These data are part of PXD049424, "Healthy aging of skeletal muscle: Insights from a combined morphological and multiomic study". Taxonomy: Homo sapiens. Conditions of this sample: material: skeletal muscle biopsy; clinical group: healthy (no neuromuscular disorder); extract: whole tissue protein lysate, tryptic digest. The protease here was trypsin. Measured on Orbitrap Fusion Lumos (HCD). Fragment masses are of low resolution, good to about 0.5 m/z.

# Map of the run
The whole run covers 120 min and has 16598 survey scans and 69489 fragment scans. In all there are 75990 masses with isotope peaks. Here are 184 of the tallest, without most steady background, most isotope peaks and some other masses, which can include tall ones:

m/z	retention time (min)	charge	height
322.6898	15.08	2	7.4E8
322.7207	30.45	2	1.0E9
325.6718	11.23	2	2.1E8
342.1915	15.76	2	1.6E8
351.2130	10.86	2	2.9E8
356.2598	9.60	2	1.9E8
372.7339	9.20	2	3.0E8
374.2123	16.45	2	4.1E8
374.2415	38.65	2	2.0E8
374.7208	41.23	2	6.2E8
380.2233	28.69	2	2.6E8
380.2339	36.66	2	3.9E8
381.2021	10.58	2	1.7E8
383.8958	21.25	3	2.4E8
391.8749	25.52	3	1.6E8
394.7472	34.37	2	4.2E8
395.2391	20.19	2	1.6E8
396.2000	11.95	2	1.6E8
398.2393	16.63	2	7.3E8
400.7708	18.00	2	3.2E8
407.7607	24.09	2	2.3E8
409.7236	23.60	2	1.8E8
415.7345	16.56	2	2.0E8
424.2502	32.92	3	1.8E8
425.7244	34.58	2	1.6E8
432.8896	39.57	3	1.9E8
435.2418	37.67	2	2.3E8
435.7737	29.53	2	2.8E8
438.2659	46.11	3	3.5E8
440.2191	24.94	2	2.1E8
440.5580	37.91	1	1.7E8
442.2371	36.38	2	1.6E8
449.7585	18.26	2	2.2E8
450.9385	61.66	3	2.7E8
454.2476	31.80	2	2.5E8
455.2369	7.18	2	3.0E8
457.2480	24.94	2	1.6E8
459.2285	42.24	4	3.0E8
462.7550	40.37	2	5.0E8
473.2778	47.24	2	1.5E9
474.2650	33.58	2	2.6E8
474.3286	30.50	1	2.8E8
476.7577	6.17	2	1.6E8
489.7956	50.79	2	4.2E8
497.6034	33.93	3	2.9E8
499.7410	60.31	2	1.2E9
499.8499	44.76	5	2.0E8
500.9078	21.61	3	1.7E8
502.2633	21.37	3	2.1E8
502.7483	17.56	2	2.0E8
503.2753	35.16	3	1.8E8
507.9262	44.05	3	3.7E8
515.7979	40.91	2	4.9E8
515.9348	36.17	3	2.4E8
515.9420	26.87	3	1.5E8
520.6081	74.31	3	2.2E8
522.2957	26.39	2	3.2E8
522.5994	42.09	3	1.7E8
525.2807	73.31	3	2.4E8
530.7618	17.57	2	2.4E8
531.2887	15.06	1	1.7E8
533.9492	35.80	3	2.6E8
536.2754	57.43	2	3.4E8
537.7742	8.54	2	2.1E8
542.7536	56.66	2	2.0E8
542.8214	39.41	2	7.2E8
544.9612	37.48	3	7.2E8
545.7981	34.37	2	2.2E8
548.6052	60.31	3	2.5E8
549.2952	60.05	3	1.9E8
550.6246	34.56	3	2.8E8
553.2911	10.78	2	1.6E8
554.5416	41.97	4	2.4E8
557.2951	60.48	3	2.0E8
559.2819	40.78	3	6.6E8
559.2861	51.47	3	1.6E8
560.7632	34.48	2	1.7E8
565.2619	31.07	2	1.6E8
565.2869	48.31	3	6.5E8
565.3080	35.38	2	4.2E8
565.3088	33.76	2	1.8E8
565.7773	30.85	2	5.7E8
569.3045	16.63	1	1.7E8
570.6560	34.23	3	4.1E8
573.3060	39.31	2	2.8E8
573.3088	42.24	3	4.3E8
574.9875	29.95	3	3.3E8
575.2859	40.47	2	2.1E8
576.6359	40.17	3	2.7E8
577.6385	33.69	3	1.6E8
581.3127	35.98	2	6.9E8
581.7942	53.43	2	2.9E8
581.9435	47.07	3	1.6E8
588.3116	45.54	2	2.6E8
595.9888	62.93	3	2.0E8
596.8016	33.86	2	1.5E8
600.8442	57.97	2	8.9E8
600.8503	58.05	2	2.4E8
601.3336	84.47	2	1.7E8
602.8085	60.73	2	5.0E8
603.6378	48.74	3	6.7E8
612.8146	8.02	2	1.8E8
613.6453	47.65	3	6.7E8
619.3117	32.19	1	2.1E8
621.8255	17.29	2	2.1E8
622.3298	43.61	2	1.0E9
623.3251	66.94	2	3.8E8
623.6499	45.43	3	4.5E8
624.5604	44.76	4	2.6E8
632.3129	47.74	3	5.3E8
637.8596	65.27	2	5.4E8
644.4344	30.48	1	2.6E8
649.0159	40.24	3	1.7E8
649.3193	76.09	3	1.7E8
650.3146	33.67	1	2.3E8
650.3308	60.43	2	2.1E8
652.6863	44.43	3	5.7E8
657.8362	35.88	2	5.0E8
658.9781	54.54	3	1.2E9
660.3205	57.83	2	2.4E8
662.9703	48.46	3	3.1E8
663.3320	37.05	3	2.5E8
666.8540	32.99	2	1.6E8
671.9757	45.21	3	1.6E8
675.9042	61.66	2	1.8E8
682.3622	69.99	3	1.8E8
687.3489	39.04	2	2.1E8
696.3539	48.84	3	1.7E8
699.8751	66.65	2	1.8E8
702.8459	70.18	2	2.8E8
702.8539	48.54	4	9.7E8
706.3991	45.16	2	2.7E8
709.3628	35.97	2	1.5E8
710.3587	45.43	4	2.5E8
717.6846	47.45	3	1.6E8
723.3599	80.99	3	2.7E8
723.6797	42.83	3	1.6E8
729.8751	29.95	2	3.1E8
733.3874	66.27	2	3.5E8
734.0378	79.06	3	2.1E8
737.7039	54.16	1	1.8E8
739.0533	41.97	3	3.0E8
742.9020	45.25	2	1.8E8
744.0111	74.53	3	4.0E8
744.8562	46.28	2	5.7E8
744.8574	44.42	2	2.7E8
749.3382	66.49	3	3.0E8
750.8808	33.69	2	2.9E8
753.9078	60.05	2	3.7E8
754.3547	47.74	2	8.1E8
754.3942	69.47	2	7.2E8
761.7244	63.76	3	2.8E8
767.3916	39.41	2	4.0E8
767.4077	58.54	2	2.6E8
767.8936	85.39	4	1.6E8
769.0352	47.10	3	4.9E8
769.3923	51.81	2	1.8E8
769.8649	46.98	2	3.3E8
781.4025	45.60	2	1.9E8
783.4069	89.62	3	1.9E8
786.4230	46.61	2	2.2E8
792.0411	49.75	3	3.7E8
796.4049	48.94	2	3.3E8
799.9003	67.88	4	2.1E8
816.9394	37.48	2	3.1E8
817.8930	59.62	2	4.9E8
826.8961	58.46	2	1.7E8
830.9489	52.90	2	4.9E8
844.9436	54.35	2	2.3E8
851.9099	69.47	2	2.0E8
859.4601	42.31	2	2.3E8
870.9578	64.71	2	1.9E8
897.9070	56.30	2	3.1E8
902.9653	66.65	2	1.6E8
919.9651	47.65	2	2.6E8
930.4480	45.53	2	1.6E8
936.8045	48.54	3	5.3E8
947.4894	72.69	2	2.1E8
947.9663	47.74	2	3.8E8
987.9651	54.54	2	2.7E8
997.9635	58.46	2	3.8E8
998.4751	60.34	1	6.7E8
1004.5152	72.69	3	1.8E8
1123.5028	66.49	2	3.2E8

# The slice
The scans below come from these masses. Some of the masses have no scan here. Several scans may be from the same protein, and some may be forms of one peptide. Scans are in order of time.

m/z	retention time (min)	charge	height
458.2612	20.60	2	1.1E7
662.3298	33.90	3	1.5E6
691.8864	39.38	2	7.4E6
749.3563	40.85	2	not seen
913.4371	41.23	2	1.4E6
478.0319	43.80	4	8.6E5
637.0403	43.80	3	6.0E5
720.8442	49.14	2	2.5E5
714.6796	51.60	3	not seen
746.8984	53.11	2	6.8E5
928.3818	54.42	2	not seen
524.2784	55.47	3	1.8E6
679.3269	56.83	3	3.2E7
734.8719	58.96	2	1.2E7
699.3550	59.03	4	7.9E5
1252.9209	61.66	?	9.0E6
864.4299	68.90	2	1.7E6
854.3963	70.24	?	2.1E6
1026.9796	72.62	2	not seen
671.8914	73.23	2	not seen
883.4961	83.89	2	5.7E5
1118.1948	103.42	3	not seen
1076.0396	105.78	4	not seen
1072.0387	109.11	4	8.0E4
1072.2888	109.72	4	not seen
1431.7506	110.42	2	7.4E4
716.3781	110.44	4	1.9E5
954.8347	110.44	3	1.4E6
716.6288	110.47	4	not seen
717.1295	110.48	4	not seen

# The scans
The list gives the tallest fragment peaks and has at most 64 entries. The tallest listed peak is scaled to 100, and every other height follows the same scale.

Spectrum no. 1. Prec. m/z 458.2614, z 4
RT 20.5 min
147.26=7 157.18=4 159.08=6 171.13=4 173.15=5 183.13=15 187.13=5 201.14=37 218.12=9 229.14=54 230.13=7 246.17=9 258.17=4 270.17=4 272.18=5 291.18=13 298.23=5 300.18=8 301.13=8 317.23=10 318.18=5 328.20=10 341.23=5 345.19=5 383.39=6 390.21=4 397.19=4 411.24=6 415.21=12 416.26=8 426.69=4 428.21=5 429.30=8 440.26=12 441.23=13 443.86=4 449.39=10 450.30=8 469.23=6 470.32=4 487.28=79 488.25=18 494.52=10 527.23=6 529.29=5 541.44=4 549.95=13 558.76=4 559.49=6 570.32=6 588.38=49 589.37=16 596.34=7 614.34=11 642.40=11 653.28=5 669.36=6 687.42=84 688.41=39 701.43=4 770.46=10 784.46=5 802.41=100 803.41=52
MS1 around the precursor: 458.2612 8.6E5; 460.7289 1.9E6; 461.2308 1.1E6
Peaks accounted for:
- 147.26: y1
- 218.12: y2
- 317.23: y3
- 443.86: y9++
- 494.52: y10++
- 802.41: y16++
- 341.23: b3
- 428.21: b4
- 527.23: b5
- 614.34: b6
- 201.14: y2-NH3
- 549.95: y11-H2O++
- 411.24: b4-NH3
- 596.34: b6-H2O
- 415.21: y8++ or b12+++
Proposed peptide: KPDSVSVETGKDAVVVAK selected as M+1 (90%)
Source protein: Myosin-binding protein C, fast-type (MYBPC2, Q14324)

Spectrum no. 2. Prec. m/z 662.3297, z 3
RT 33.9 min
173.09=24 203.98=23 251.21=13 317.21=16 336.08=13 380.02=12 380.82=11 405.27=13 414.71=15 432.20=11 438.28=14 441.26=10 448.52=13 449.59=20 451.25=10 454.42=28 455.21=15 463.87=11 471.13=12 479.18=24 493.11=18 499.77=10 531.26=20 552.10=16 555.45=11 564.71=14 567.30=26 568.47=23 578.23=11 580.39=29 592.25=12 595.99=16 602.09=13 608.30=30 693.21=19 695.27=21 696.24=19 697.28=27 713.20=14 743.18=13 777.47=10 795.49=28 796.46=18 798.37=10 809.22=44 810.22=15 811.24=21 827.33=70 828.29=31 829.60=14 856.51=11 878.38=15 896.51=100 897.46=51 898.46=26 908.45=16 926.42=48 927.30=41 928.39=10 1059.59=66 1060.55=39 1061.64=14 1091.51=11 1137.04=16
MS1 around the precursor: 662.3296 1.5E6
Peaks accounted for:
- 317.21: y3
- 567.30: y5
- 795.49: y7
- 896.51: y8
- 1059.59: y9
- 713.20: b7
- 827.33: b8
- 926.42: b9
- 463.87: b9++
- 595.99: b11++
- 777.47: y7-H2O
- 695.27: b7-H2O
- 809.22: b8-H2O
- 796.46: y7 isotope
- 810.22: b8-H2O isotope
- 828.29: b8 isotope
- 897.46: y8 isotope
- 1060.55: y9 isotope
Proposed peptide: ESHNSASNVYTVELHIGK (99%)
Source protein: Myosin-binding protein C, fast-type (MYBPC2, Q14324)

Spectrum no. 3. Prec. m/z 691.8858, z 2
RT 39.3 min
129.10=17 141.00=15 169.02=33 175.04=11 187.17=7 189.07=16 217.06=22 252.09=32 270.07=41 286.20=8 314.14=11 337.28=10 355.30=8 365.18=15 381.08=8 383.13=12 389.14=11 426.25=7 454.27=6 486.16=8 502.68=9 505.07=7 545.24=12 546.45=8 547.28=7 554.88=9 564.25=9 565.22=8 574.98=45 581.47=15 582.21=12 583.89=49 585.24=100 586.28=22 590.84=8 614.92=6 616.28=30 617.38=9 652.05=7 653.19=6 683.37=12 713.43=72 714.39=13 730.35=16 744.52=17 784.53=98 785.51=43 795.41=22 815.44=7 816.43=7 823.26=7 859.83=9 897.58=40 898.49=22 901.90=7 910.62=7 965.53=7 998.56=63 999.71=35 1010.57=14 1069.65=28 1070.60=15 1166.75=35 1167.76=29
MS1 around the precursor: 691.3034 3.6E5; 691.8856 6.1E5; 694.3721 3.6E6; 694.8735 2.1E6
Peaks accounted for:
- 175.04: y1
- 389.14: y3
- 585.24: y5
- 713.43: y6
- 784.53: y7
- 897.58: y8
- 998.56: y9
- 1069.65: y10
- 1166.75: y11
- 583.89: y11++
- 217.06: b2
- 314.14: b3
- 486.16: b5
- 189.07: a2
- 286.20: a3
- 586.28: y5 isotope
- 714.39: y6 isotope
- 785.51: y7 isotope
- 898.49: y8 isotope
- 999.71: y9 isotope
- 1070.60: y10 isotope
- 1167.76: y11 isotope
Proposed peptide: SEPATLAQPVTIR (99%)
Source protein: Myosin-binding protein C, fast-type (MYBPC2, Q14324)

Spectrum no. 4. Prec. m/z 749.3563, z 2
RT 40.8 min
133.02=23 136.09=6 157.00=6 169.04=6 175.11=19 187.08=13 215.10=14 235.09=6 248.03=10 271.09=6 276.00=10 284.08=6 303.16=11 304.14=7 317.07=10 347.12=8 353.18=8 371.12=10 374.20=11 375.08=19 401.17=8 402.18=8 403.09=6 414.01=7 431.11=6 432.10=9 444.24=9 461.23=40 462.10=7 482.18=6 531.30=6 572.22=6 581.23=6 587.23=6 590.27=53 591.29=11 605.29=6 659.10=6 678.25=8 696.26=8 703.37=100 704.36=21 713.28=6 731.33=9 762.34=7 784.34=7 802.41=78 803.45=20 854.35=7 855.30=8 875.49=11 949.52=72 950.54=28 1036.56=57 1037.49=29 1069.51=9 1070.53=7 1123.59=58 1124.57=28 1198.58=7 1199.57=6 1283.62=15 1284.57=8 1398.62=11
Peaks accounted for:
- 175.11: y1
- 303.16: y2
- 374.20: y3
- 461.23: y4
- 590.27: y5
- 703.37: y6
- 802.41: y7
- 402.18: y7++
- 949.52: y8
- 1036.56: y9
- 1123.59: y10
- 1283.62: y11
- 1398.62: y12
- 215.10: b2
- 375.08: b3
- 696.26: b6
- 1037.49: b9
- 572.22: y5-H2O
- 784.34: y7-H2O
- 531.30: b5-H2O
- 678.25: b6-H2O
- 187.08: a2
- 347.12: a3
- 444.24: y4-NH3 or b4-H2O
- 591.29: y5 isotope
- 704.36: y6 isotope
- 803.45: y7 isotope
- 950.54: y8 isotope
- 1284.57: y11 isotope
Proposed peptide: VDC(cam)SSFVIESAQR (99%)
Source protein: Myosin-binding protein C, fast-type (MYBPC2, Q14324)

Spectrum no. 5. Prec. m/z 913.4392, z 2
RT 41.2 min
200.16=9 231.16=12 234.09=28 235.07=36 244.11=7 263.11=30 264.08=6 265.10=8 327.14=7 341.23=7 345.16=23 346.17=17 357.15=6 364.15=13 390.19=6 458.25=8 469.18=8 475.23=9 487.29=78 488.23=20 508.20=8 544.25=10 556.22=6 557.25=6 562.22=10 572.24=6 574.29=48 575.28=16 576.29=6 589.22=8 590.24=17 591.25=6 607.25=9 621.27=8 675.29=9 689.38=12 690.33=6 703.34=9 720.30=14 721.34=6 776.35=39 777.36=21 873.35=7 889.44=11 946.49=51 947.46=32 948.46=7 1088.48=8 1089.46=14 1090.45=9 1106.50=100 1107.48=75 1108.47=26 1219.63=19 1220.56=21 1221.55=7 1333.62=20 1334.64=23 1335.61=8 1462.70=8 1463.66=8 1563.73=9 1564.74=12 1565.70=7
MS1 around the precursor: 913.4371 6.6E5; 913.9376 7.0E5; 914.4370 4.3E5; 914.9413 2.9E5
Peaks accounted for:
- 234.09: y2
- 390.19: y4
- 487.29: y5
- 574.29: y6
- 689.38: y7
- 776.35: y8
- 889.44: y9
- 946.49: y10
- 1106.50: y11
- 1219.63: y12
- 1333.62: y13
- 1462.70: y14
- 1563.73: y15
- 263.11: b2
- 364.15: b3
- 607.25: b5
- 720.30: b6
- 469.18: y5-H2O
- 556.22: y6-H2O
- 557.25: y6-NH3
- 1088.48: y11-H2O
- 1089.46: y11-NH3
- 475.23: b4-H2O
- 589.22: b5-H2O
- 590.24: b5-NH3
- 703.34: b6-NH3
- 235.07: a2
- 1564.74: a15
- 488.23: y5 isotope
- 575.28: y6 isotope
- 591.25: b5-NH3 isotope
- 690.33: y7 isotope
- 721.34: b6 isotope
- 777.36: y8 isotope
- 947.46: y10 isotope
- 1090.45: y11-NH3 isotope
- 1107.48: y11 isotope
- 1463.66: y14 isotope
Proposed peptide: VYTENIC(cam)GLSDSPGVSK (99%)
Source protein: Myosin-binding protein C, fast-type (MYBPC2, Q14324)

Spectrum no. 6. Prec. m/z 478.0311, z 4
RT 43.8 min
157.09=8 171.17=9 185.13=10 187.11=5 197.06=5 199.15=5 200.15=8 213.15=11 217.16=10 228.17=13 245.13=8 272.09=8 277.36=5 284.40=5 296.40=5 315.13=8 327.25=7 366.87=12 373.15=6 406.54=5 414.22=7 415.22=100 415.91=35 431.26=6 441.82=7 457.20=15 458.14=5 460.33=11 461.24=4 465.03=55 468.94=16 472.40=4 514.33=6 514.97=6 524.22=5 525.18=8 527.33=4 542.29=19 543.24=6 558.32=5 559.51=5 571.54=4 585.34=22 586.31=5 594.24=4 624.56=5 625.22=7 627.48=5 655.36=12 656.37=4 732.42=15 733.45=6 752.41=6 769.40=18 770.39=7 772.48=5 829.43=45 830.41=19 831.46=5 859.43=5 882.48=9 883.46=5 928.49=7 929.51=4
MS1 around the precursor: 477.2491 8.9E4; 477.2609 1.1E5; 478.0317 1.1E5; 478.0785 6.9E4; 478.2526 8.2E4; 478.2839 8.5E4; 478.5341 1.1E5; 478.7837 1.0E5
Peaks accounted for:
- 272.09: y2
- 457.20: y4
- 585.34: y5
- 732.42: y6
- 366.87: y6++
- 829.43: y7
- 415.22: y7++
- 928.49: y8
- 465.03: y8++
- 228.17: b2
- 414.22: b4
- 542.29: b5
- 655.36: b6
- 769.40: b7
- 882.48: b8
- 441.82: b8++
- 157.09: y1-H2O
- 524.22: b5-H2O
- 525.18: b5-NH3
- 752.41: b7-NH3
- 200.15: a2
- 458.14: y4 isotope
- 543.24: b5 isotope
- 586.31: y5 isotope
- 656.37: b6 isotope
- 733.45: y6 isotope
- 770.39: b7 isotope
- 830.41: y7 isotope
- 883.46: b8 isotope
- 929.51: y8 isotope
Proposed peptide: KVGEQLNLVVPFQGKPR (99%)
Source protein: Myosin-binding protein C, fast-type (MYBPC2, Q14324)

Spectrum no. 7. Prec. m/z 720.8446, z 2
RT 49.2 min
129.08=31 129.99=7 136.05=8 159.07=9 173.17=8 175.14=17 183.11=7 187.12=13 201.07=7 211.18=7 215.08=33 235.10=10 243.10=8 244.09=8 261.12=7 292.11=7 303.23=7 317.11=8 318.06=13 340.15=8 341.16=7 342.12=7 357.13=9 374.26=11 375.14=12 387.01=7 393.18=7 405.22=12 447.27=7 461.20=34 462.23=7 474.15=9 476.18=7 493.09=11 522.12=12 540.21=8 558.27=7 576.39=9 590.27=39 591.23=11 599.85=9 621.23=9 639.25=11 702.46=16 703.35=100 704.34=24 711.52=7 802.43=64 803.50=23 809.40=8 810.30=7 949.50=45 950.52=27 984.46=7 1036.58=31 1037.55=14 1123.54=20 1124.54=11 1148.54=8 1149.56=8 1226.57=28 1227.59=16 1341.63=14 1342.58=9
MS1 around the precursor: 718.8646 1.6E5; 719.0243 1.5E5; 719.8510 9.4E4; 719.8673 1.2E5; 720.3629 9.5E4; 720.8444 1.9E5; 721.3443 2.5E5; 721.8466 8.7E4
Compared with scan 4, this peptide measures about 57.02 Da lighter. Shared peaks include scan 4's y3, y4, y5, y6, y7, y8, y9 and y10. Shifted by that mass: scan 4's b3 to 318.06, b6 to 639.25, y11 to 1226.57, y12 to 1341.63.
Peaks accounted for:
- 175.14: y1
- 303.23: y2
- 374.26: y3
- 461.20: y4
- 590.27: y5
- 703.35: y6
- 802.43: y7
- 949.50: y8
- 1036.58: y9
- 1123.54: y10
- 1226.57: y11
- 1341.63: y12
- 215.08: b2
- 318.06: b3
- 405.22: b4
- 639.25: b6
- 357.13: y3-NH3
- 387.01: b4-H2O
- 474.15: b5-H2O
- 621.23: b6-H2O
- 187.12: a2
- 462.23: y4 isotope
- 591.23: y5 isotope
- 704.34: y6 isotope
- 803.50: y7 isotope
- 950.52: y8 isotope
- 1037.55: y9 isotope
- 1124.54: y10 isotope
- 1227.59: y11 isotope
- 1342.58: y12 isotope
Proposed peptide: VDCSSFVIESAQR (99%)
Source protein: Myosin-binding protein C, fast-type (MYBPC2, Q14324)

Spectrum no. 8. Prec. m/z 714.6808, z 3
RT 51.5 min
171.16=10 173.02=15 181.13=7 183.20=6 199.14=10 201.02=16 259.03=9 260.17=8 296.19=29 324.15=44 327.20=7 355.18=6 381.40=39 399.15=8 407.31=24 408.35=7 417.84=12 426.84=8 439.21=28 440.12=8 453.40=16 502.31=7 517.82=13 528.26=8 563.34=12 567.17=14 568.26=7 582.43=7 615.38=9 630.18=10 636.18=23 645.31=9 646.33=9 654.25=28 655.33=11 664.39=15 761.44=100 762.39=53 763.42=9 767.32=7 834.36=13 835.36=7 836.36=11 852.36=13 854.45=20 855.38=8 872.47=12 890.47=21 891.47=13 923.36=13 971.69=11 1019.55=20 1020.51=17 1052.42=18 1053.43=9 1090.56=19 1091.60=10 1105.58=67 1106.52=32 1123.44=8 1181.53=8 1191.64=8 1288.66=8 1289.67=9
Peaks accounted for:
- 260.17: y2
- 407.31: y3
- 563.34: y5
- 664.39: y6
- 761.44: y7
- 381.40: y7++
- 890.47: y8
- 1019.55: y9
- 1090.56: y10
- 1191.64: y11
- 1288.66: y12
- 645.31: y12++
- 971.69: y18++
- 201.02: b2
- 767.32: b7
- 854.45: b8
- 1052.42: b10
- 1123.44: b11
- 872.47: y8-H2O
- 183.20: b2-H2O
- 836.36: b8-H2O
- 517.82: b10-H2O++
- 173.02: a2
- 923.36: a9 or y17++
- 408.35: y3 isotope
- 762.39: y7 isotope
- 855.38: b8 isotope
- 891.47: y8 isotope
- 1053.43: b10 isotope
- 1091.60: y10 isotope
Proposed peptide: EAPPEDQSPTAEEPTGVFLK (99%)
Source protein: Myosin-binding protein C, fast-type (MYBPC2, Q14324)

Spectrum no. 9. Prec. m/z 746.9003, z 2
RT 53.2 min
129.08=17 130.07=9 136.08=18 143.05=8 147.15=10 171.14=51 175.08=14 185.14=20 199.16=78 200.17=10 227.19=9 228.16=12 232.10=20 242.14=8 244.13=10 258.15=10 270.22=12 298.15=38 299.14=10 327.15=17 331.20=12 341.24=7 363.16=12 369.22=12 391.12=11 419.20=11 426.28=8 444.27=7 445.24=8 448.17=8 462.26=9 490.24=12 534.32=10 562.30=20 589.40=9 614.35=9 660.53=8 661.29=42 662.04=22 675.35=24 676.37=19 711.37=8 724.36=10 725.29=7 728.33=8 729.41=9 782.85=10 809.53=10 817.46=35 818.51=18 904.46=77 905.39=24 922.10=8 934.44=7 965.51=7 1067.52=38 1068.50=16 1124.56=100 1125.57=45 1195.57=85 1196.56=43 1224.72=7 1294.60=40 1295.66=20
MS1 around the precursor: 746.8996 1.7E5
Peaks accounted for:
- 175.08: y1
- 448.17: y4
- 562.30: y5
- 675.35: y6
- 817.46: y8
- 904.46: y9
- 1067.52: y10
- 534.32: y10++
- 1124.56: y11
- 1195.57: y12
- 1294.60: y13
- 199.16: b2
- 298.15: b3
- 369.22: b4
- 426.28: b5
- 589.40: b6
- 676.37: b7
- 327.15: y3-H2O
- 171.14: a2
- 270.22: a3
- 341.24: a4
- 729.41: b8-H2O or y7-NH3
- 136.08: imm. Y
- 905.39: y9 isotope
- 1068.50: y10 isotope
- 1125.57: y11 isotope
- 1196.56: y12 isotope
- 1295.66: y13 isotope
Proposed peptide: VVVAGYSAALNCAVR (99%)
Source protein: Myosin-binding protein C, fast-type (MYBPC2, Q14324)

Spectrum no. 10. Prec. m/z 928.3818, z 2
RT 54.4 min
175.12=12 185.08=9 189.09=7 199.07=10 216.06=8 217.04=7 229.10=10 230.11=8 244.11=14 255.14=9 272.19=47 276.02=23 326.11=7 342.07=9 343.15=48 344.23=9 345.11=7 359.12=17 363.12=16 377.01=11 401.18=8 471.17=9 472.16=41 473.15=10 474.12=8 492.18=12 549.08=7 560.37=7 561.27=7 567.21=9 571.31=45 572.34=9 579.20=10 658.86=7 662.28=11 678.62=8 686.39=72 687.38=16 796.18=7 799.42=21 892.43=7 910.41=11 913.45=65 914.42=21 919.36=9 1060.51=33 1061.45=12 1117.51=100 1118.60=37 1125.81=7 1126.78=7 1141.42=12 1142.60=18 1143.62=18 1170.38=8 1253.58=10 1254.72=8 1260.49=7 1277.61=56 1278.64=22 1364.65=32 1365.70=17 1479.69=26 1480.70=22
Peaks accounted for:
- 175.12: y1
- 272.19: y2
- 343.15: y3
- 472.16: y4
- 571.31: y5
- 686.39: y6
- 799.42: y7
- 913.45: y8
- 1060.51: y9
- 1117.51: y10
- 1277.61: y11
- 1364.65: y12
- 1479.69: y13
- 217.04: b2
- 377.01: b3
- 492.18: b4
- 579.20: b5
- 796.18: b7
- 1170.38: b10
- 255.14: y2-NH3
- 326.11: y3-NH3
- 1260.49: y11-NH3
- 199.07: b2-H2O
- 359.12: b3-H2O
- 189.09: a2
- 919.36: p-H2O++
- 473.15: y4 isotope
- 572.34: y5 isotope
- 687.38: y6 isotope
- 914.42: y8 isotope
- 1061.45: y9 isotope
- 1118.60: y10 isotope
- 1278.64: y11 isotope
- 1365.70: y12 isotope
- 1480.70: y13 isotope
Proposed peptide: DTC(cam)DSC(cam)GFNIDVEAPR (99%)
Source protein: Myosin-binding protein C, fast-type (MYBPC2, Q14324)

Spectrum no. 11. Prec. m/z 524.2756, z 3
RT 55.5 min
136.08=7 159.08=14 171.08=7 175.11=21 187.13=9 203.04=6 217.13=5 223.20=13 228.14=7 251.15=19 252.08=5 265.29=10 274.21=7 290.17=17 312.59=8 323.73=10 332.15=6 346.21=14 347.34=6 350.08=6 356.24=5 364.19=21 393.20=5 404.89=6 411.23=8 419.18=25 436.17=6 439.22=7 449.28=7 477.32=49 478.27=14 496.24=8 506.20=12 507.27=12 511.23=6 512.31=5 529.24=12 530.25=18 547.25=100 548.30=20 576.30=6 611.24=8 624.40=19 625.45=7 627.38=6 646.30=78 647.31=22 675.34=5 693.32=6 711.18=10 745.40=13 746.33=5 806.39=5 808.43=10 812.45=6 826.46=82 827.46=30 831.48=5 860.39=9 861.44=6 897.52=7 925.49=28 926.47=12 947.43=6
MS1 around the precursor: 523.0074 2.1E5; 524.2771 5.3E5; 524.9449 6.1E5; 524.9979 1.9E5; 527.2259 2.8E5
Peaks accounted for:
- 175.11: y1
- 290.17: y2
- 419.18: y3
- 547.25: y4
- 274.21: y4++
- 646.30: y5
- 323.73: y5++
- 745.40: y6
- 860.39: y7
- 947.43: y8
- 251.15: b2
- 364.19: b3
- 477.32: b4
- 624.40: b5
- 356.24: b6++
- 826.46: b7
- 925.49: b8
- 529.24: y4-H2O
- 530.25: y4-NH3
- 346.21: b3-H2O
- 808.43: b7-H2O
- 223.20: a2
- 449.28: a4
- 478.27: b4 isotope
- 548.30: y4 isotope
- 625.45: b5 isotope
- 647.31: y5 isotope
- 746.33: y6 isotope
- 827.46: b7 isotope
- 861.44: y7 isotope
- 926.47: b8 isotope
Proposed peptide: HILIFSDVVQEDR (90%)
Source protein: Myosin-binding protein C, fast-type (MYBPC2, Q14324)

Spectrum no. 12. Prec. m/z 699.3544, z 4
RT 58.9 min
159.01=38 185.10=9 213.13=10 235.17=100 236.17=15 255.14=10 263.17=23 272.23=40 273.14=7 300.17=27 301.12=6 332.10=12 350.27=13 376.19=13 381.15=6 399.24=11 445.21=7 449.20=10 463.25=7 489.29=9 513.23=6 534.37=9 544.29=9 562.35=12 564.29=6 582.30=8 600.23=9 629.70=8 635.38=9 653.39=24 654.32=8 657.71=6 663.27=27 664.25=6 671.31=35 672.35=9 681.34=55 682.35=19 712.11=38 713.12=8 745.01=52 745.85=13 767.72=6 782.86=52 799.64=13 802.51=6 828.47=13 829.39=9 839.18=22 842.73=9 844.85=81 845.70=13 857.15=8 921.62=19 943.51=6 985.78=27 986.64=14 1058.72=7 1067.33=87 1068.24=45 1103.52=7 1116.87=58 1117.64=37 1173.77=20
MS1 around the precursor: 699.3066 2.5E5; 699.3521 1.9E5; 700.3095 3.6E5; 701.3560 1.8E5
Peaks accounted for:
- 376.19: y3
- 489.29: y4
- 350.27: y6++
- 828.47: y7
- 943.51: y8
- 1103.52: y9
- 799.64: y13++
- 857.15: y14++
- 921.62: y15++
- 657.71: y16+++
- 1067.33: y17++
- 712.11: y17+++
- 1116.87: y18++
- 745.01: y18+++
- 1173.77: y19++
- 844.85: y20+++
- 263.17: b2
- 449.20: b3
- 562.35: b4
- 1058.72: y17-H2O++
- 544.29: b4-H2O
- 235.17: a2
- 534.37: a4
- 782.86: b12++ or y19+++
- 159.01: imm. W
- 829.39: y7 isotope
Proposed peptide: YVWLVYEQ(deam)DRPLKC(cam)DEPILSNR (65%); or YVWLVYEQDRPLKC(cam)DEPILSNR selected as M+1 (20%)
Source protein: Phosphatidylethanolamine-binding protein 1 (PEBP1, P30086)

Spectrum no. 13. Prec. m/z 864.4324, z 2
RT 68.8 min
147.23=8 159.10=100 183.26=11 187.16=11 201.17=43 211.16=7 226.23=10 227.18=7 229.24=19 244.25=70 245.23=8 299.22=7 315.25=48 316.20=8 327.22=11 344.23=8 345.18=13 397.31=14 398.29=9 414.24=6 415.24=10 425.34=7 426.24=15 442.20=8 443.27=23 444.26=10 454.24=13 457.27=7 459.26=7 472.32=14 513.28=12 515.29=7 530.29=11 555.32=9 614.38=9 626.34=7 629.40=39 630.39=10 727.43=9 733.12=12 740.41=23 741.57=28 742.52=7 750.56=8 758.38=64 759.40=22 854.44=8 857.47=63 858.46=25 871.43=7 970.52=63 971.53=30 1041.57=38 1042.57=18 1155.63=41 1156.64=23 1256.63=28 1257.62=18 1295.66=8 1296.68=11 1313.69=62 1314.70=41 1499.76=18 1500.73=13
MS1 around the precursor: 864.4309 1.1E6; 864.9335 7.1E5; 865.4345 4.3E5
Peaks accounted for:
- 147.23: y1
- 244.25: y2
- 315.25: y3
- 443.27: y4
- 629.40: y5
- 857.47: y7
- 970.52: y8
- 1041.57: y9
- 1155.63: y10
- 1256.63: y11
- 1313.69: y12
- 1499.76: y13
- 750.56: y13++
- 229.24: b2
- 415.24: b3
- 472.32: b4
- 871.43: b8
- 226.23: y2-H2O
- 425.34: y4-H2O
- 426.24: y4-NH3
- 1295.66: y12-H2O
- 1296.68: y12-NH3
- 741.57: y13-H2O++
- 211.16: b2-H2O
- 397.31: b3-H2O
- 454.24: b4-H2O
- 555.32: b5-H2O
- 854.44: b8-NH3
- 201.17: a2
- 740.41: y6-H2O or b7-H2O
- 758.38: y6 or b7
- 159.10: imm. W
- 630.39: y5 isotope
- 858.46: y7 isotope
- 971.53: y8 isotope
- 1042.57: y9 isotope
- 1156.64: y10 isotope
- 1257.62: y11 isotope
- 1314.70: y12 isotope
- 1500.73: y13 isotope
Proposed peptide: EVWGTNALVEWQAPK (90%)
Source protein: Myosin-binding protein C, fast-type (MYBPC2, Q14324)

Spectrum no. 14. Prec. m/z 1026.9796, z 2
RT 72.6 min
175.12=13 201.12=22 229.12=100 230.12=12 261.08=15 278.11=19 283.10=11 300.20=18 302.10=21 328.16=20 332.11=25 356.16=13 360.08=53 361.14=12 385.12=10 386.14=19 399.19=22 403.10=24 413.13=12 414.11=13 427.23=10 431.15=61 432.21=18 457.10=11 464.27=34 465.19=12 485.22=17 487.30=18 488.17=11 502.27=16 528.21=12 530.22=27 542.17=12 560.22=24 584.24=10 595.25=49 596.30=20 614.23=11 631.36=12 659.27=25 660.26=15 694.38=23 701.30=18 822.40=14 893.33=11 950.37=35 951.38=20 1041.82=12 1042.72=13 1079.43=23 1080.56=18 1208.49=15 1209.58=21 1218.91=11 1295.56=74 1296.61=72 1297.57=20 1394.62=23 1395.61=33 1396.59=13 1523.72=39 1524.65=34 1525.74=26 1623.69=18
Peaks accounted for:
- 278.11: y2
- 464.27: y3
- 595.25: y4
- 694.38: y5
- 822.40: y6
- 893.33: y7
- 950.37: y8
- 1079.43: y9
- 1208.49: y10
- 1295.56: y11
- 1394.62: y12
- 1523.72: y13
- 229.12: b2
- 360.08: b3
- 431.15: b4
- 530.22: b5
- 659.27: b6
- 261.08: y2-NH3
- 413.13: b4-H2O
- 201.12: a2
- 332.11: a3
- 403.10: a4
- 502.27: a5
- 631.36: a6
- 361.14: b3 isotope
- 432.21: b4 isotope
- 465.19: y3 isotope
- 596.30: y4 isotope
- 951.38: y8 isotope
- 1080.56: y9 isotope
- 1296.61: y11 isotope
- 1524.65: y13 isotope
Proposed peptide: VEMAVEVSEEGAQVMWMK (99%)
Source protein: Myosin-binding protein C, fast-type (MYBPC2, Q14324)

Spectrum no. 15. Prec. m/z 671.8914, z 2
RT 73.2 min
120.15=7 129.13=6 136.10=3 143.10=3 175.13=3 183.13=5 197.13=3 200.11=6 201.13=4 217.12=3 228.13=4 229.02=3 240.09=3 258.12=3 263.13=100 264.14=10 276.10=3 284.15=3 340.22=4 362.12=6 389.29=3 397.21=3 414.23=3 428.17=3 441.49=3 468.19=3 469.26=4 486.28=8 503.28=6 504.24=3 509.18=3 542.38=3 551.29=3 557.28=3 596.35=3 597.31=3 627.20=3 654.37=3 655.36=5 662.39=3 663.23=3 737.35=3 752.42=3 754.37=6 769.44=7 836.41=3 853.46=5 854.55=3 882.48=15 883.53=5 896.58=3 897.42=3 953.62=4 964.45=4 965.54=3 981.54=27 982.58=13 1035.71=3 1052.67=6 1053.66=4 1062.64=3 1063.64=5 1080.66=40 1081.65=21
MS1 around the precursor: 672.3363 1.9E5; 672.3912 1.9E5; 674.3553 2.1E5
Relative to scan 6, the neutral mass is about 566.33 Da lighter. The peaks in common include scan 6's b2, b4, b5, b6, b7 and b8. Moved by the same mass: that scan's y7 to 263.13 (y2 here), y8 to 362.12 (y3 here).
Peaks accounted for:
- 263.13: y2
- 362.12: y3
- 228.13: b2
- 414.23: b4
- 542.38: b5
- 655.36: b6
- 769.44: b7
- 882.48: b8
- 981.54: b9
- 1080.66: b10
- 397.21: b4-NH3
- 752.42: b7-NH3
- 964.45: b9-NH3
- 1062.64: b10-H2O
- 1063.64: b10-NH3
- 200.11: a2
- 1052.67: a10
- 120.15: imm. F
- 883.53: b8 isotope
- 965.54: b9-NH3 isotope
- 982.58: b9 isotope
- 1081.65: b10 isotope
Proposed peptide: KVGEQLNLVVPF (99%)
Source protein: Myosin-binding protein C, fast-type (MYBPC2, Q14324)

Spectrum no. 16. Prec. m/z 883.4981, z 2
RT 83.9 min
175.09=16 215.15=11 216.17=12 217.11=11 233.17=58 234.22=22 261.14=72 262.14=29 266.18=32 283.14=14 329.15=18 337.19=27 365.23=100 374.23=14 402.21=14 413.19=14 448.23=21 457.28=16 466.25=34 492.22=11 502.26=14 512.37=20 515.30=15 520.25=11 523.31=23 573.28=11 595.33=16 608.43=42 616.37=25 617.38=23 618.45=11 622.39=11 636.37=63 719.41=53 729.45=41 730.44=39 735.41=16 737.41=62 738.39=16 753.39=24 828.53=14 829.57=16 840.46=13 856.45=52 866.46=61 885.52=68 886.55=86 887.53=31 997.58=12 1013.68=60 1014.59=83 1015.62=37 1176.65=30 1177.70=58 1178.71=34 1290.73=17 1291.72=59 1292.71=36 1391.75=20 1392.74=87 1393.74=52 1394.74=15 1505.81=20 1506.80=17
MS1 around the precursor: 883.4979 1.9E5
Peaks accounted for:
- 175.09: y1
- 402.21: y3
- 515.30: y4
- 616.37: y5
- 729.45: y6
- 828.53: y7
- 885.52: y8
- 1014.59: y9
- 1177.70: y10
- 1291.72: y11
- 1392.74: y12
- 1505.81: y13
- 753.39: y13++
- 261.14: b2
- 374.23: b3
- 997.58: y9-NH3
- 457.28: b4-H2O
- 735.41: b6-NH3
- 233.17: a2
- 1015.62: y9 isotope
- 1178.71: y10 isotope
- 1292.71: y11 isotope
- 1393.74: y12 isotope
- 1506.80: y13 isotope
Proposed peptide: FLITNYQ(deam)GVLTLNIR (65%); or FLITN(deam)YQGVLTLNIR (25%)
Source protein: Myosin-binding protein C, fast-type (MYBPC2, Q14324)

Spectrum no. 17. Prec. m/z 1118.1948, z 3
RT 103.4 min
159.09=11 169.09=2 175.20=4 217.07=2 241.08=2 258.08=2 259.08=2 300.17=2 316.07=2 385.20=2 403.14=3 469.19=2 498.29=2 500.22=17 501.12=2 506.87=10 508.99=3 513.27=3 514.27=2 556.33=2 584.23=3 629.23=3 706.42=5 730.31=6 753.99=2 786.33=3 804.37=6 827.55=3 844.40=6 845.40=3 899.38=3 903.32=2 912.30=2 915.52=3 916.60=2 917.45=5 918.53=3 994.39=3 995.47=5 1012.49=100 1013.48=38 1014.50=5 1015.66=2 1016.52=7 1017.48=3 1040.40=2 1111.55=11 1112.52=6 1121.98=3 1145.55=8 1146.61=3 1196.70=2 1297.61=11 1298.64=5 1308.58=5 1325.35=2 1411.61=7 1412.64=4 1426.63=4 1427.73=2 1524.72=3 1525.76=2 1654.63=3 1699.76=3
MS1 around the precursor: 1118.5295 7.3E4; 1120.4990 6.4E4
Peaks accounted for:
- 175.20: y1
- 403.14: y3
- 500.22: y4
- 629.23: y5
- 730.31: y6
- 844.40: y7
- 915.52: y8
- 1012.49: y9
- 506.87: y9++
- 1111.55: y10
- 1297.61: y11
- 1426.63: y12
- 1699.76: y15
- 469.19: b6
- 584.23: b7
- 804.37: b9
- 917.45: b10
- 1016.52: b11
- 1145.55: b12
- 1308.58: b13
- 1411.61: b14
- 1524.72: b15
- 994.39: y9-H2O
- 995.47: y9-NH3
- 786.33: b9-H2O
- 159.09: imm. W
- 501.12: y4 isotope
- 845.40: y7 isotope
- 916.60: y8 isotope
- 918.53: b10 isotope
- 1013.48: y9 isotope
- 1017.48: b11 isotope
- 1146.61: b12 isotope
- 1298.64: y11 isotope
- 1412.64: b14 isotope
- 1427.73: y12 isotope
- 1525.76: b15 isotope
Proposed peptide: IGAGGIDGYLVEYCLEGSEEWVPANTEPVER (99%)
Source protein: Myosin-binding protein C, fast-type (MYBPC2, Q14324)

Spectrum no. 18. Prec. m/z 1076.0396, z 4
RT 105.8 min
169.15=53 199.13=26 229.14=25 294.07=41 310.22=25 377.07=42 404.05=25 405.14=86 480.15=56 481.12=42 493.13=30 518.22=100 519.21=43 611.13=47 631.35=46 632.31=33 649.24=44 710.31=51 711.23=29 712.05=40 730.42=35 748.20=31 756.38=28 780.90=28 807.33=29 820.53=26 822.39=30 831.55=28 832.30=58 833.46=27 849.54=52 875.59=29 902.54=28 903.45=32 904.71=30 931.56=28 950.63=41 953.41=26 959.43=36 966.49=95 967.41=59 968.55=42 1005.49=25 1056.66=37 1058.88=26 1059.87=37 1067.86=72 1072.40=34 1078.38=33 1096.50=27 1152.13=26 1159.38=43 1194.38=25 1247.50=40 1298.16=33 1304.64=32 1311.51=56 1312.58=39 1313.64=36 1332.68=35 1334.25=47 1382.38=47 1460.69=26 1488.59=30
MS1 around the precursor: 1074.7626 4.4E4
Peaks accounted for:
- 294.07: y2
- 480.15: y3
- 611.13: y4
- 710.31: y5
- 966.49: y8
- 1311.51: y11
- 780.90: y20+++
- 649.24: b6
- 849.54: b8
- 1332.68: b24++
- 405.14: b4-H2O
- 518.22: b5-H2O
- 631.35: b6-H2O
- 730.42: b7-H2O
- 831.55: b8-H2O
- 199.13: a2
- 519.21: b5-H2O isotope
- 711.23: y5 isotope
- 967.41: y8 isotope
- 1312.58: y11 isotope
Proposed peptide: EPPVLIVTPLEDQQVFVGDRVEMAVEVSEEGAQVMWM(ox)K (90%)
Source protein: Myosin-binding protein C, fast-type (MYBPC2, Q14324)

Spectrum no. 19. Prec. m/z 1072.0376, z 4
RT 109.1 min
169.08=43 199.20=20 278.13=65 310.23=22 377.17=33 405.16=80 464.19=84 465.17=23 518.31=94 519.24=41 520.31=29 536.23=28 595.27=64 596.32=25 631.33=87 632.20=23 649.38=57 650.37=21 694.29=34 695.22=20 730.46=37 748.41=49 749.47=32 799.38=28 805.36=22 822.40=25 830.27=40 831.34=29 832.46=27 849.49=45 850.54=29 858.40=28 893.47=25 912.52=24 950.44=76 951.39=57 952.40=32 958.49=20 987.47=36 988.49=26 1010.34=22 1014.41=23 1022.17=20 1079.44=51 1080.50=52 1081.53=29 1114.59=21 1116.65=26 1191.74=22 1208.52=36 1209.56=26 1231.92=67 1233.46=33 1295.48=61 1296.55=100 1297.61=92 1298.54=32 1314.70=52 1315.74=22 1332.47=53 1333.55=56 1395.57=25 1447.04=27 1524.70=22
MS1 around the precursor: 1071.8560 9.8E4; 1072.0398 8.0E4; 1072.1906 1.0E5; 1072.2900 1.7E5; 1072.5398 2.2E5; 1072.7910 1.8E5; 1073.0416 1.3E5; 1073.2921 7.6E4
Against scan 18, the neutral mass is about 16.01 Da lighter. Shared peaks include that scan's b6, b8 and b24++. Moved by the same mass: that scan's y2 to 278.13, y3 to 464.19, y4 to 595.27, y5 to 694.29, y8 to 950.44.
Peaks accounted for:
- 278.13: y2
- 464.19: y3
- 595.27: y4
- 694.29: y5
- 822.40: y6
- 893.47: y7
- 950.44: y8
- 1079.44: y9
- 1208.52: y10
- 1295.48: y11
- 536.23: b5
- 649.38: b6
- 748.41: b7
- 849.49: b8
- 1296.55: b23++
- 1332.47: b24++
- 805.36: y6-NH3
- 405.16: b4-H2O
- 518.31: b5-H2O
- 631.33: b6-H2O
- 730.46: b7-H2O
- 465.17: y3 isotope
- 519.24: b5-H2O isotope
- 596.32: y4 isotope
- 632.20: b6-H2O isotope
- 650.37: b6 isotope
- 695.22: y5 isotope
- 850.54: b8 isotope
- 951.39: y8 isotope
- 1209.56: y10 isotope
Proposed peptide: EPPVLIVTPLEDQQVFVGDRVEMAVEVSEEGAQVMWMK (99%)
Source protein: Myosin-binding protein C, fast-type (MYBPC2, Q14324)

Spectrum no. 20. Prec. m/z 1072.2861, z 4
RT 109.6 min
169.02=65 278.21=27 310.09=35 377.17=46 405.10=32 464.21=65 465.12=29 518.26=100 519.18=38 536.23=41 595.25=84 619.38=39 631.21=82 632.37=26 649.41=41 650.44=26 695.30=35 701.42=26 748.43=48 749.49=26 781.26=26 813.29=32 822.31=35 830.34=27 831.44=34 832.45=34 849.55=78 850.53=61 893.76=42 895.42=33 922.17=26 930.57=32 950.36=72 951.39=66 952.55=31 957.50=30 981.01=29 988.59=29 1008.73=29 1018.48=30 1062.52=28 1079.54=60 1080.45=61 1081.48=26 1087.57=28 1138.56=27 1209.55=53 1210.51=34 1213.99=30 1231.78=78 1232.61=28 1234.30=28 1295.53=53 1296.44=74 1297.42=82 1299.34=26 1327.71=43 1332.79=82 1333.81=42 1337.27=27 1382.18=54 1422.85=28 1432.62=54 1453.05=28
Peaks accounted for:
- 278.21: y2
- 464.21: y3
- 595.25: y4
- 822.31: y6
- 950.36: y8
- 1079.54: y9
- 1295.53: y11
- 536.23: b5
- 649.41: b6
- 748.43: b7
- 849.55: b8
- 1231.78: b22++
- 1297.42: b23++
- 1332.79: b24++
- 1382.18: b25++
- 1062.52: y9-NH3
- 518.26: b5-H2O
- 831.44: b8-H2O
- 519.18: b5-H2O isotope
- 749.49: b7 isotope
Proposed peptide: EPPVLIVTPLEDQQVFVGDR(cit)VEMAVEVSEEGAQVMWMK (45%); or EPPVLIVTPLEDQQVFVGDRVEMAVEVSEEGAQVMWMK selected as M+1 (25%); or EPPVLIVTPLEDQ(deam)QVFVGDRVEMAVEVSEEGAQVMWMK (5%); or EPPVLIVTPLEDQQ(deam)VFVGDRVEMAVEVSEEGAQVMWMK (5%)
Source protein: Myosin-binding protein C, fast-type (MYBPC2, Q14324)

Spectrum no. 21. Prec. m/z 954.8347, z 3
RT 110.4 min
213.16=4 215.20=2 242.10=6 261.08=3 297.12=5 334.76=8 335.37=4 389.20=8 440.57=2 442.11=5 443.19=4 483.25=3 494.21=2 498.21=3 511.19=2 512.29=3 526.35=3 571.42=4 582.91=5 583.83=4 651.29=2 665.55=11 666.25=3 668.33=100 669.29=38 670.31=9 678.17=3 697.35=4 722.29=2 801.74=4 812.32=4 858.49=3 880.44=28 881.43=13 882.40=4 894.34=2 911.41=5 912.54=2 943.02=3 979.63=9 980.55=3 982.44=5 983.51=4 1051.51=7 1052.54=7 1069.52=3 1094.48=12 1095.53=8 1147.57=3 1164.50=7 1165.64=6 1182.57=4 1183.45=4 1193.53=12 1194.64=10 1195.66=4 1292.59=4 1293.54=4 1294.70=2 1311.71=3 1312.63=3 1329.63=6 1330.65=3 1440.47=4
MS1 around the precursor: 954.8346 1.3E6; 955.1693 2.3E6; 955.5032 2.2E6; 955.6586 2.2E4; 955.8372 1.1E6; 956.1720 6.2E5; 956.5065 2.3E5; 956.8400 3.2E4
Peaks accounted for:
- 571.42: y5
- 668.33: y6
- 334.76: y6++
- 880.44: y8
- 979.63: y9
- 1094.48: y10
- 1193.53: y11
- 1292.59: y12
- 511.19: b5
- 697.35: b7
- 812.32: b8
- 911.41: b9
- 982.44: b10
- 1069.52: b11
- 1182.57: b12
- 1329.63: b13
- 665.55: b13++
- 651.29: y6-NH3
- 297.12: b3-H2O
- 494.21: b5-NH3
- 894.34: b9-NH3
- 1051.51: b11-H2O
- 1312.63: b13-NH3
- 669.29: y6 isotope
- 881.43: y8 isotope
- 912.54: b9 isotope
- 980.55: y9 isotope
- 983.51: b10 isotope
- 1095.53: y10 isotope
- 1183.45: b12 isotope
- 1194.64: y11 isotope
- 1293.54: y12 isotope
- 1330.65: b13 isotope
Proposed peptide: VTNPVGEDVASIFLQVVDVPDPPEAVR (99%)
Source protein: Myosin-binding protein C, fast-type (MYBPC2, Q14324)

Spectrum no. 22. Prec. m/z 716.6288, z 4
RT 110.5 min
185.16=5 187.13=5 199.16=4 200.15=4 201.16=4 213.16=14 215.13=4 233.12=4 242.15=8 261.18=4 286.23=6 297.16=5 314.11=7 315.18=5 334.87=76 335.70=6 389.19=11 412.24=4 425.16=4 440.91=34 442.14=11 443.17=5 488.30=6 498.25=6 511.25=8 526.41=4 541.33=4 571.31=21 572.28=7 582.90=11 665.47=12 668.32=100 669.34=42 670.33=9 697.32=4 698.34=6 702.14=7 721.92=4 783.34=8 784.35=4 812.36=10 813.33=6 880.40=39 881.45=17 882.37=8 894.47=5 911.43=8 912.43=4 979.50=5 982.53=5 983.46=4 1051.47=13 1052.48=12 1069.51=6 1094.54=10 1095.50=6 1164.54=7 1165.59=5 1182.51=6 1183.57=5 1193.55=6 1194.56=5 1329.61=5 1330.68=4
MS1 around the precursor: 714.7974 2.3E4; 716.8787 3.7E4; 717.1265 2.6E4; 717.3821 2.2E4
Peaks accounted for:
- 571.31: y5
- 286.23: y5++
- 668.32: y6
- 334.87: y6++
- 783.34: y7
- 880.40: y8
- 440.91: y8++
- 979.50: y9
- 1094.54: y10
- 1193.55: y11
- 201.16: b2
- 412.24: b4
- 511.25: b5
- 697.32: b7
- 812.36: b8
- 911.43: b9
- 982.53: b10
- 1069.51: b11
- 1182.51: b12
- 1329.61: b13
- 665.47: b13++
- 721.92: b14++
- 297.16: b3-H2O
- 894.47: b9-NH3
- 1051.47: b11-H2O
- 1164.54: b12-H2O
- 572.28: y5 isotope
- 669.34: y6 isotope
- 813.33: b8 isotope
- 881.45: y8 isotope
- 912.43: b9 isotope
- 1095.50: y10 isotope
- 1194.56: y11 isotope
- 1330.68: b13 isotope
Proposed peptide: VTNPVGEDVASIFLQVVDVPDPPEAVR selected as M+1 (98%)
Source protein: Myosin-binding protein C, fast-type (MYBPC2, Q14324)

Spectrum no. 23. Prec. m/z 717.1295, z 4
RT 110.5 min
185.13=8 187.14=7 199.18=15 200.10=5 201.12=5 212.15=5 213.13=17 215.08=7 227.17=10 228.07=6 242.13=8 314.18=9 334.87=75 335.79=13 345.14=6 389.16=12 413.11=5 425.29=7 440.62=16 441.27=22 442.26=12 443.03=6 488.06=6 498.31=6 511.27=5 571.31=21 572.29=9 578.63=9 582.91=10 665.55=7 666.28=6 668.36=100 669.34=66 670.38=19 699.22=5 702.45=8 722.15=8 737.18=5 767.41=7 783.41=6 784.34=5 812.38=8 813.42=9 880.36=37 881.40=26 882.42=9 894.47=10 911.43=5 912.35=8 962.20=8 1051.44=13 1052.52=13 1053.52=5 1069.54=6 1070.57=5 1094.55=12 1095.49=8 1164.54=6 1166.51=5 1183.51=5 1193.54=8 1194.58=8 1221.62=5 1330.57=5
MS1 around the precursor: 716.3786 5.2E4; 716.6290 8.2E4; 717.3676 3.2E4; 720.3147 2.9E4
Peaks accounted for:
- 345.14: y3
- 571.31: y5
- 668.36: y6
- 334.87: y6++
- 783.41: y7
- 880.36: y8
- 440.62: y8++
- 1094.55: y10
- 1193.54: y11
- 767.41: y14++
- 201.12: b2
- 511.27: b5
- 812.38: b8
- 911.43: b9
- 1069.54: b11
- 665.55: b13++
- 722.15: b14++
- 894.47: b9-NH3
- 1051.44: b11-H2O
- 1164.54: b12-H2O
- 572.29: y5 isotope
- 881.40: y8 isotope
- 1070.57: b11 isotope
- 1095.49: y10 isotope
- 1194.58: y11 isotope
Proposed peptide: VTNPVGEDVASIFLQVVDVPDPPEAVR selected as M+3 (90%); or VTN(deam)PVGEDVASIFLQVVDVPDPPEAVR selected as M+2 (10%)
Source protein: Myosin-binding protein C, fast-type (MYBPC2, Q14324)

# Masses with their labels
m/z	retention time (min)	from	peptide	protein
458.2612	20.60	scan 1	KPDSVSVETGKDAVVVAK selected as M+1	MYBPC2
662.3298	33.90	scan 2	ESHNSASNVYTVELHIGK	MYBPC2
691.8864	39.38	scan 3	SEPATLAQPVTIR	MYBPC2
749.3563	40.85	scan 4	VDC(cam)SSFVIESAQR	MYBPC2
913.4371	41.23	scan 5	VYTENIC(cam)GLSDSPGVSK	MYBPC2
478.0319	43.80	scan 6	KVGEQLNLVVPFQGKPR	MYBPC2
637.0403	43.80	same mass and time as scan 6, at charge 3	KVGEQLNLVVPFQGKPR	MYBPC2
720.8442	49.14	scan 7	VDCSSFVIESAQR	MYBPC2
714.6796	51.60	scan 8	EAPPEDQSPTAEEPTGVFLK	MYBPC2
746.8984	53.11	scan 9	VVVAGYSAALNCAVR	MYBPC2
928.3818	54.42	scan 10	DTC(cam)DSC(cam)GFNIDVEAPR	MYBPC2
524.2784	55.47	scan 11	HILIFSDVVQEDR	MYBPC2
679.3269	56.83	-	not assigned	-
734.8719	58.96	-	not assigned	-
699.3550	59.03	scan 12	YVWLVYEQ(deam)DRPLKC(cam)DEPILSNR (uncertain)	PEBP1
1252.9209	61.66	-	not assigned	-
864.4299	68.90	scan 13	EVWGTNALVEWQAPK	MYBPC2
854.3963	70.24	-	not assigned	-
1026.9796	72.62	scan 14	VEMAVEVSEEGAQVMWMK	MYBPC2
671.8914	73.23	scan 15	KVGEQLNLVVPF	MYBPC2
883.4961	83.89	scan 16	FLITNYQ(deam)GVLTLNIR (site uncertain)	MYBPC2
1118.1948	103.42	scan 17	IGAGGIDGYLVEYCLEGSEEWVPANTEPVER	MYBPC2
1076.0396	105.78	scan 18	EPPVLIVTPLEDQQVFVGDRVEMAVEVSEEGAQVMWM(ox)K	MYBPC2
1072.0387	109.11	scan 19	EPPVLIVTPLEDQQVFVGDRVEMAVEVSEEGAQVMWMK	MYBPC2
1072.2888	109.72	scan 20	EPPVLIVTPLEDQQVFVGDR(cit)VEMAVEVSEEGAQVMWMK (modification uncertain)	MYBPC2
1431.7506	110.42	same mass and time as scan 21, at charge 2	VTNPVGEDVASIFLQVVDVPDPPEAVR	MYBPC2
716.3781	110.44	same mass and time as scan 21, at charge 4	VTNPVGEDVASIFLQVVDVPDPPEAVR	MYBPC2
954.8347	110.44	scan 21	VTNPVGEDVASIFLQVVDVPDPPEAVR	MYBPC2
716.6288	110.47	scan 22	VTNPVGEDVASIFLQVVDVPDPPEAVR selected as M+1	MYBPC2
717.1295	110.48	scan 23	VTNPVGEDVASIFLQVVDVPDPPEAVR selected as M+3	MYBPC2

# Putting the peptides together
- Scans 1, 2, 3, 4, 5, 6, 7, 8, 9, 10, 11, 13, 14, 15, 16, 17, 18, 19, 20, 21, 22 and 23: 17 peptides of Myosin-binding protein C, fast-type (MYBPC2, Q14324). These scans cover residues 37-74, 108-125, 142-157, 343-380, 404-416, 598-610, 620-646, 763-793, 820-832, 853-869, 943-957, 1006-1022, 1058-1072 and 1094-1108 of its 1141 residues.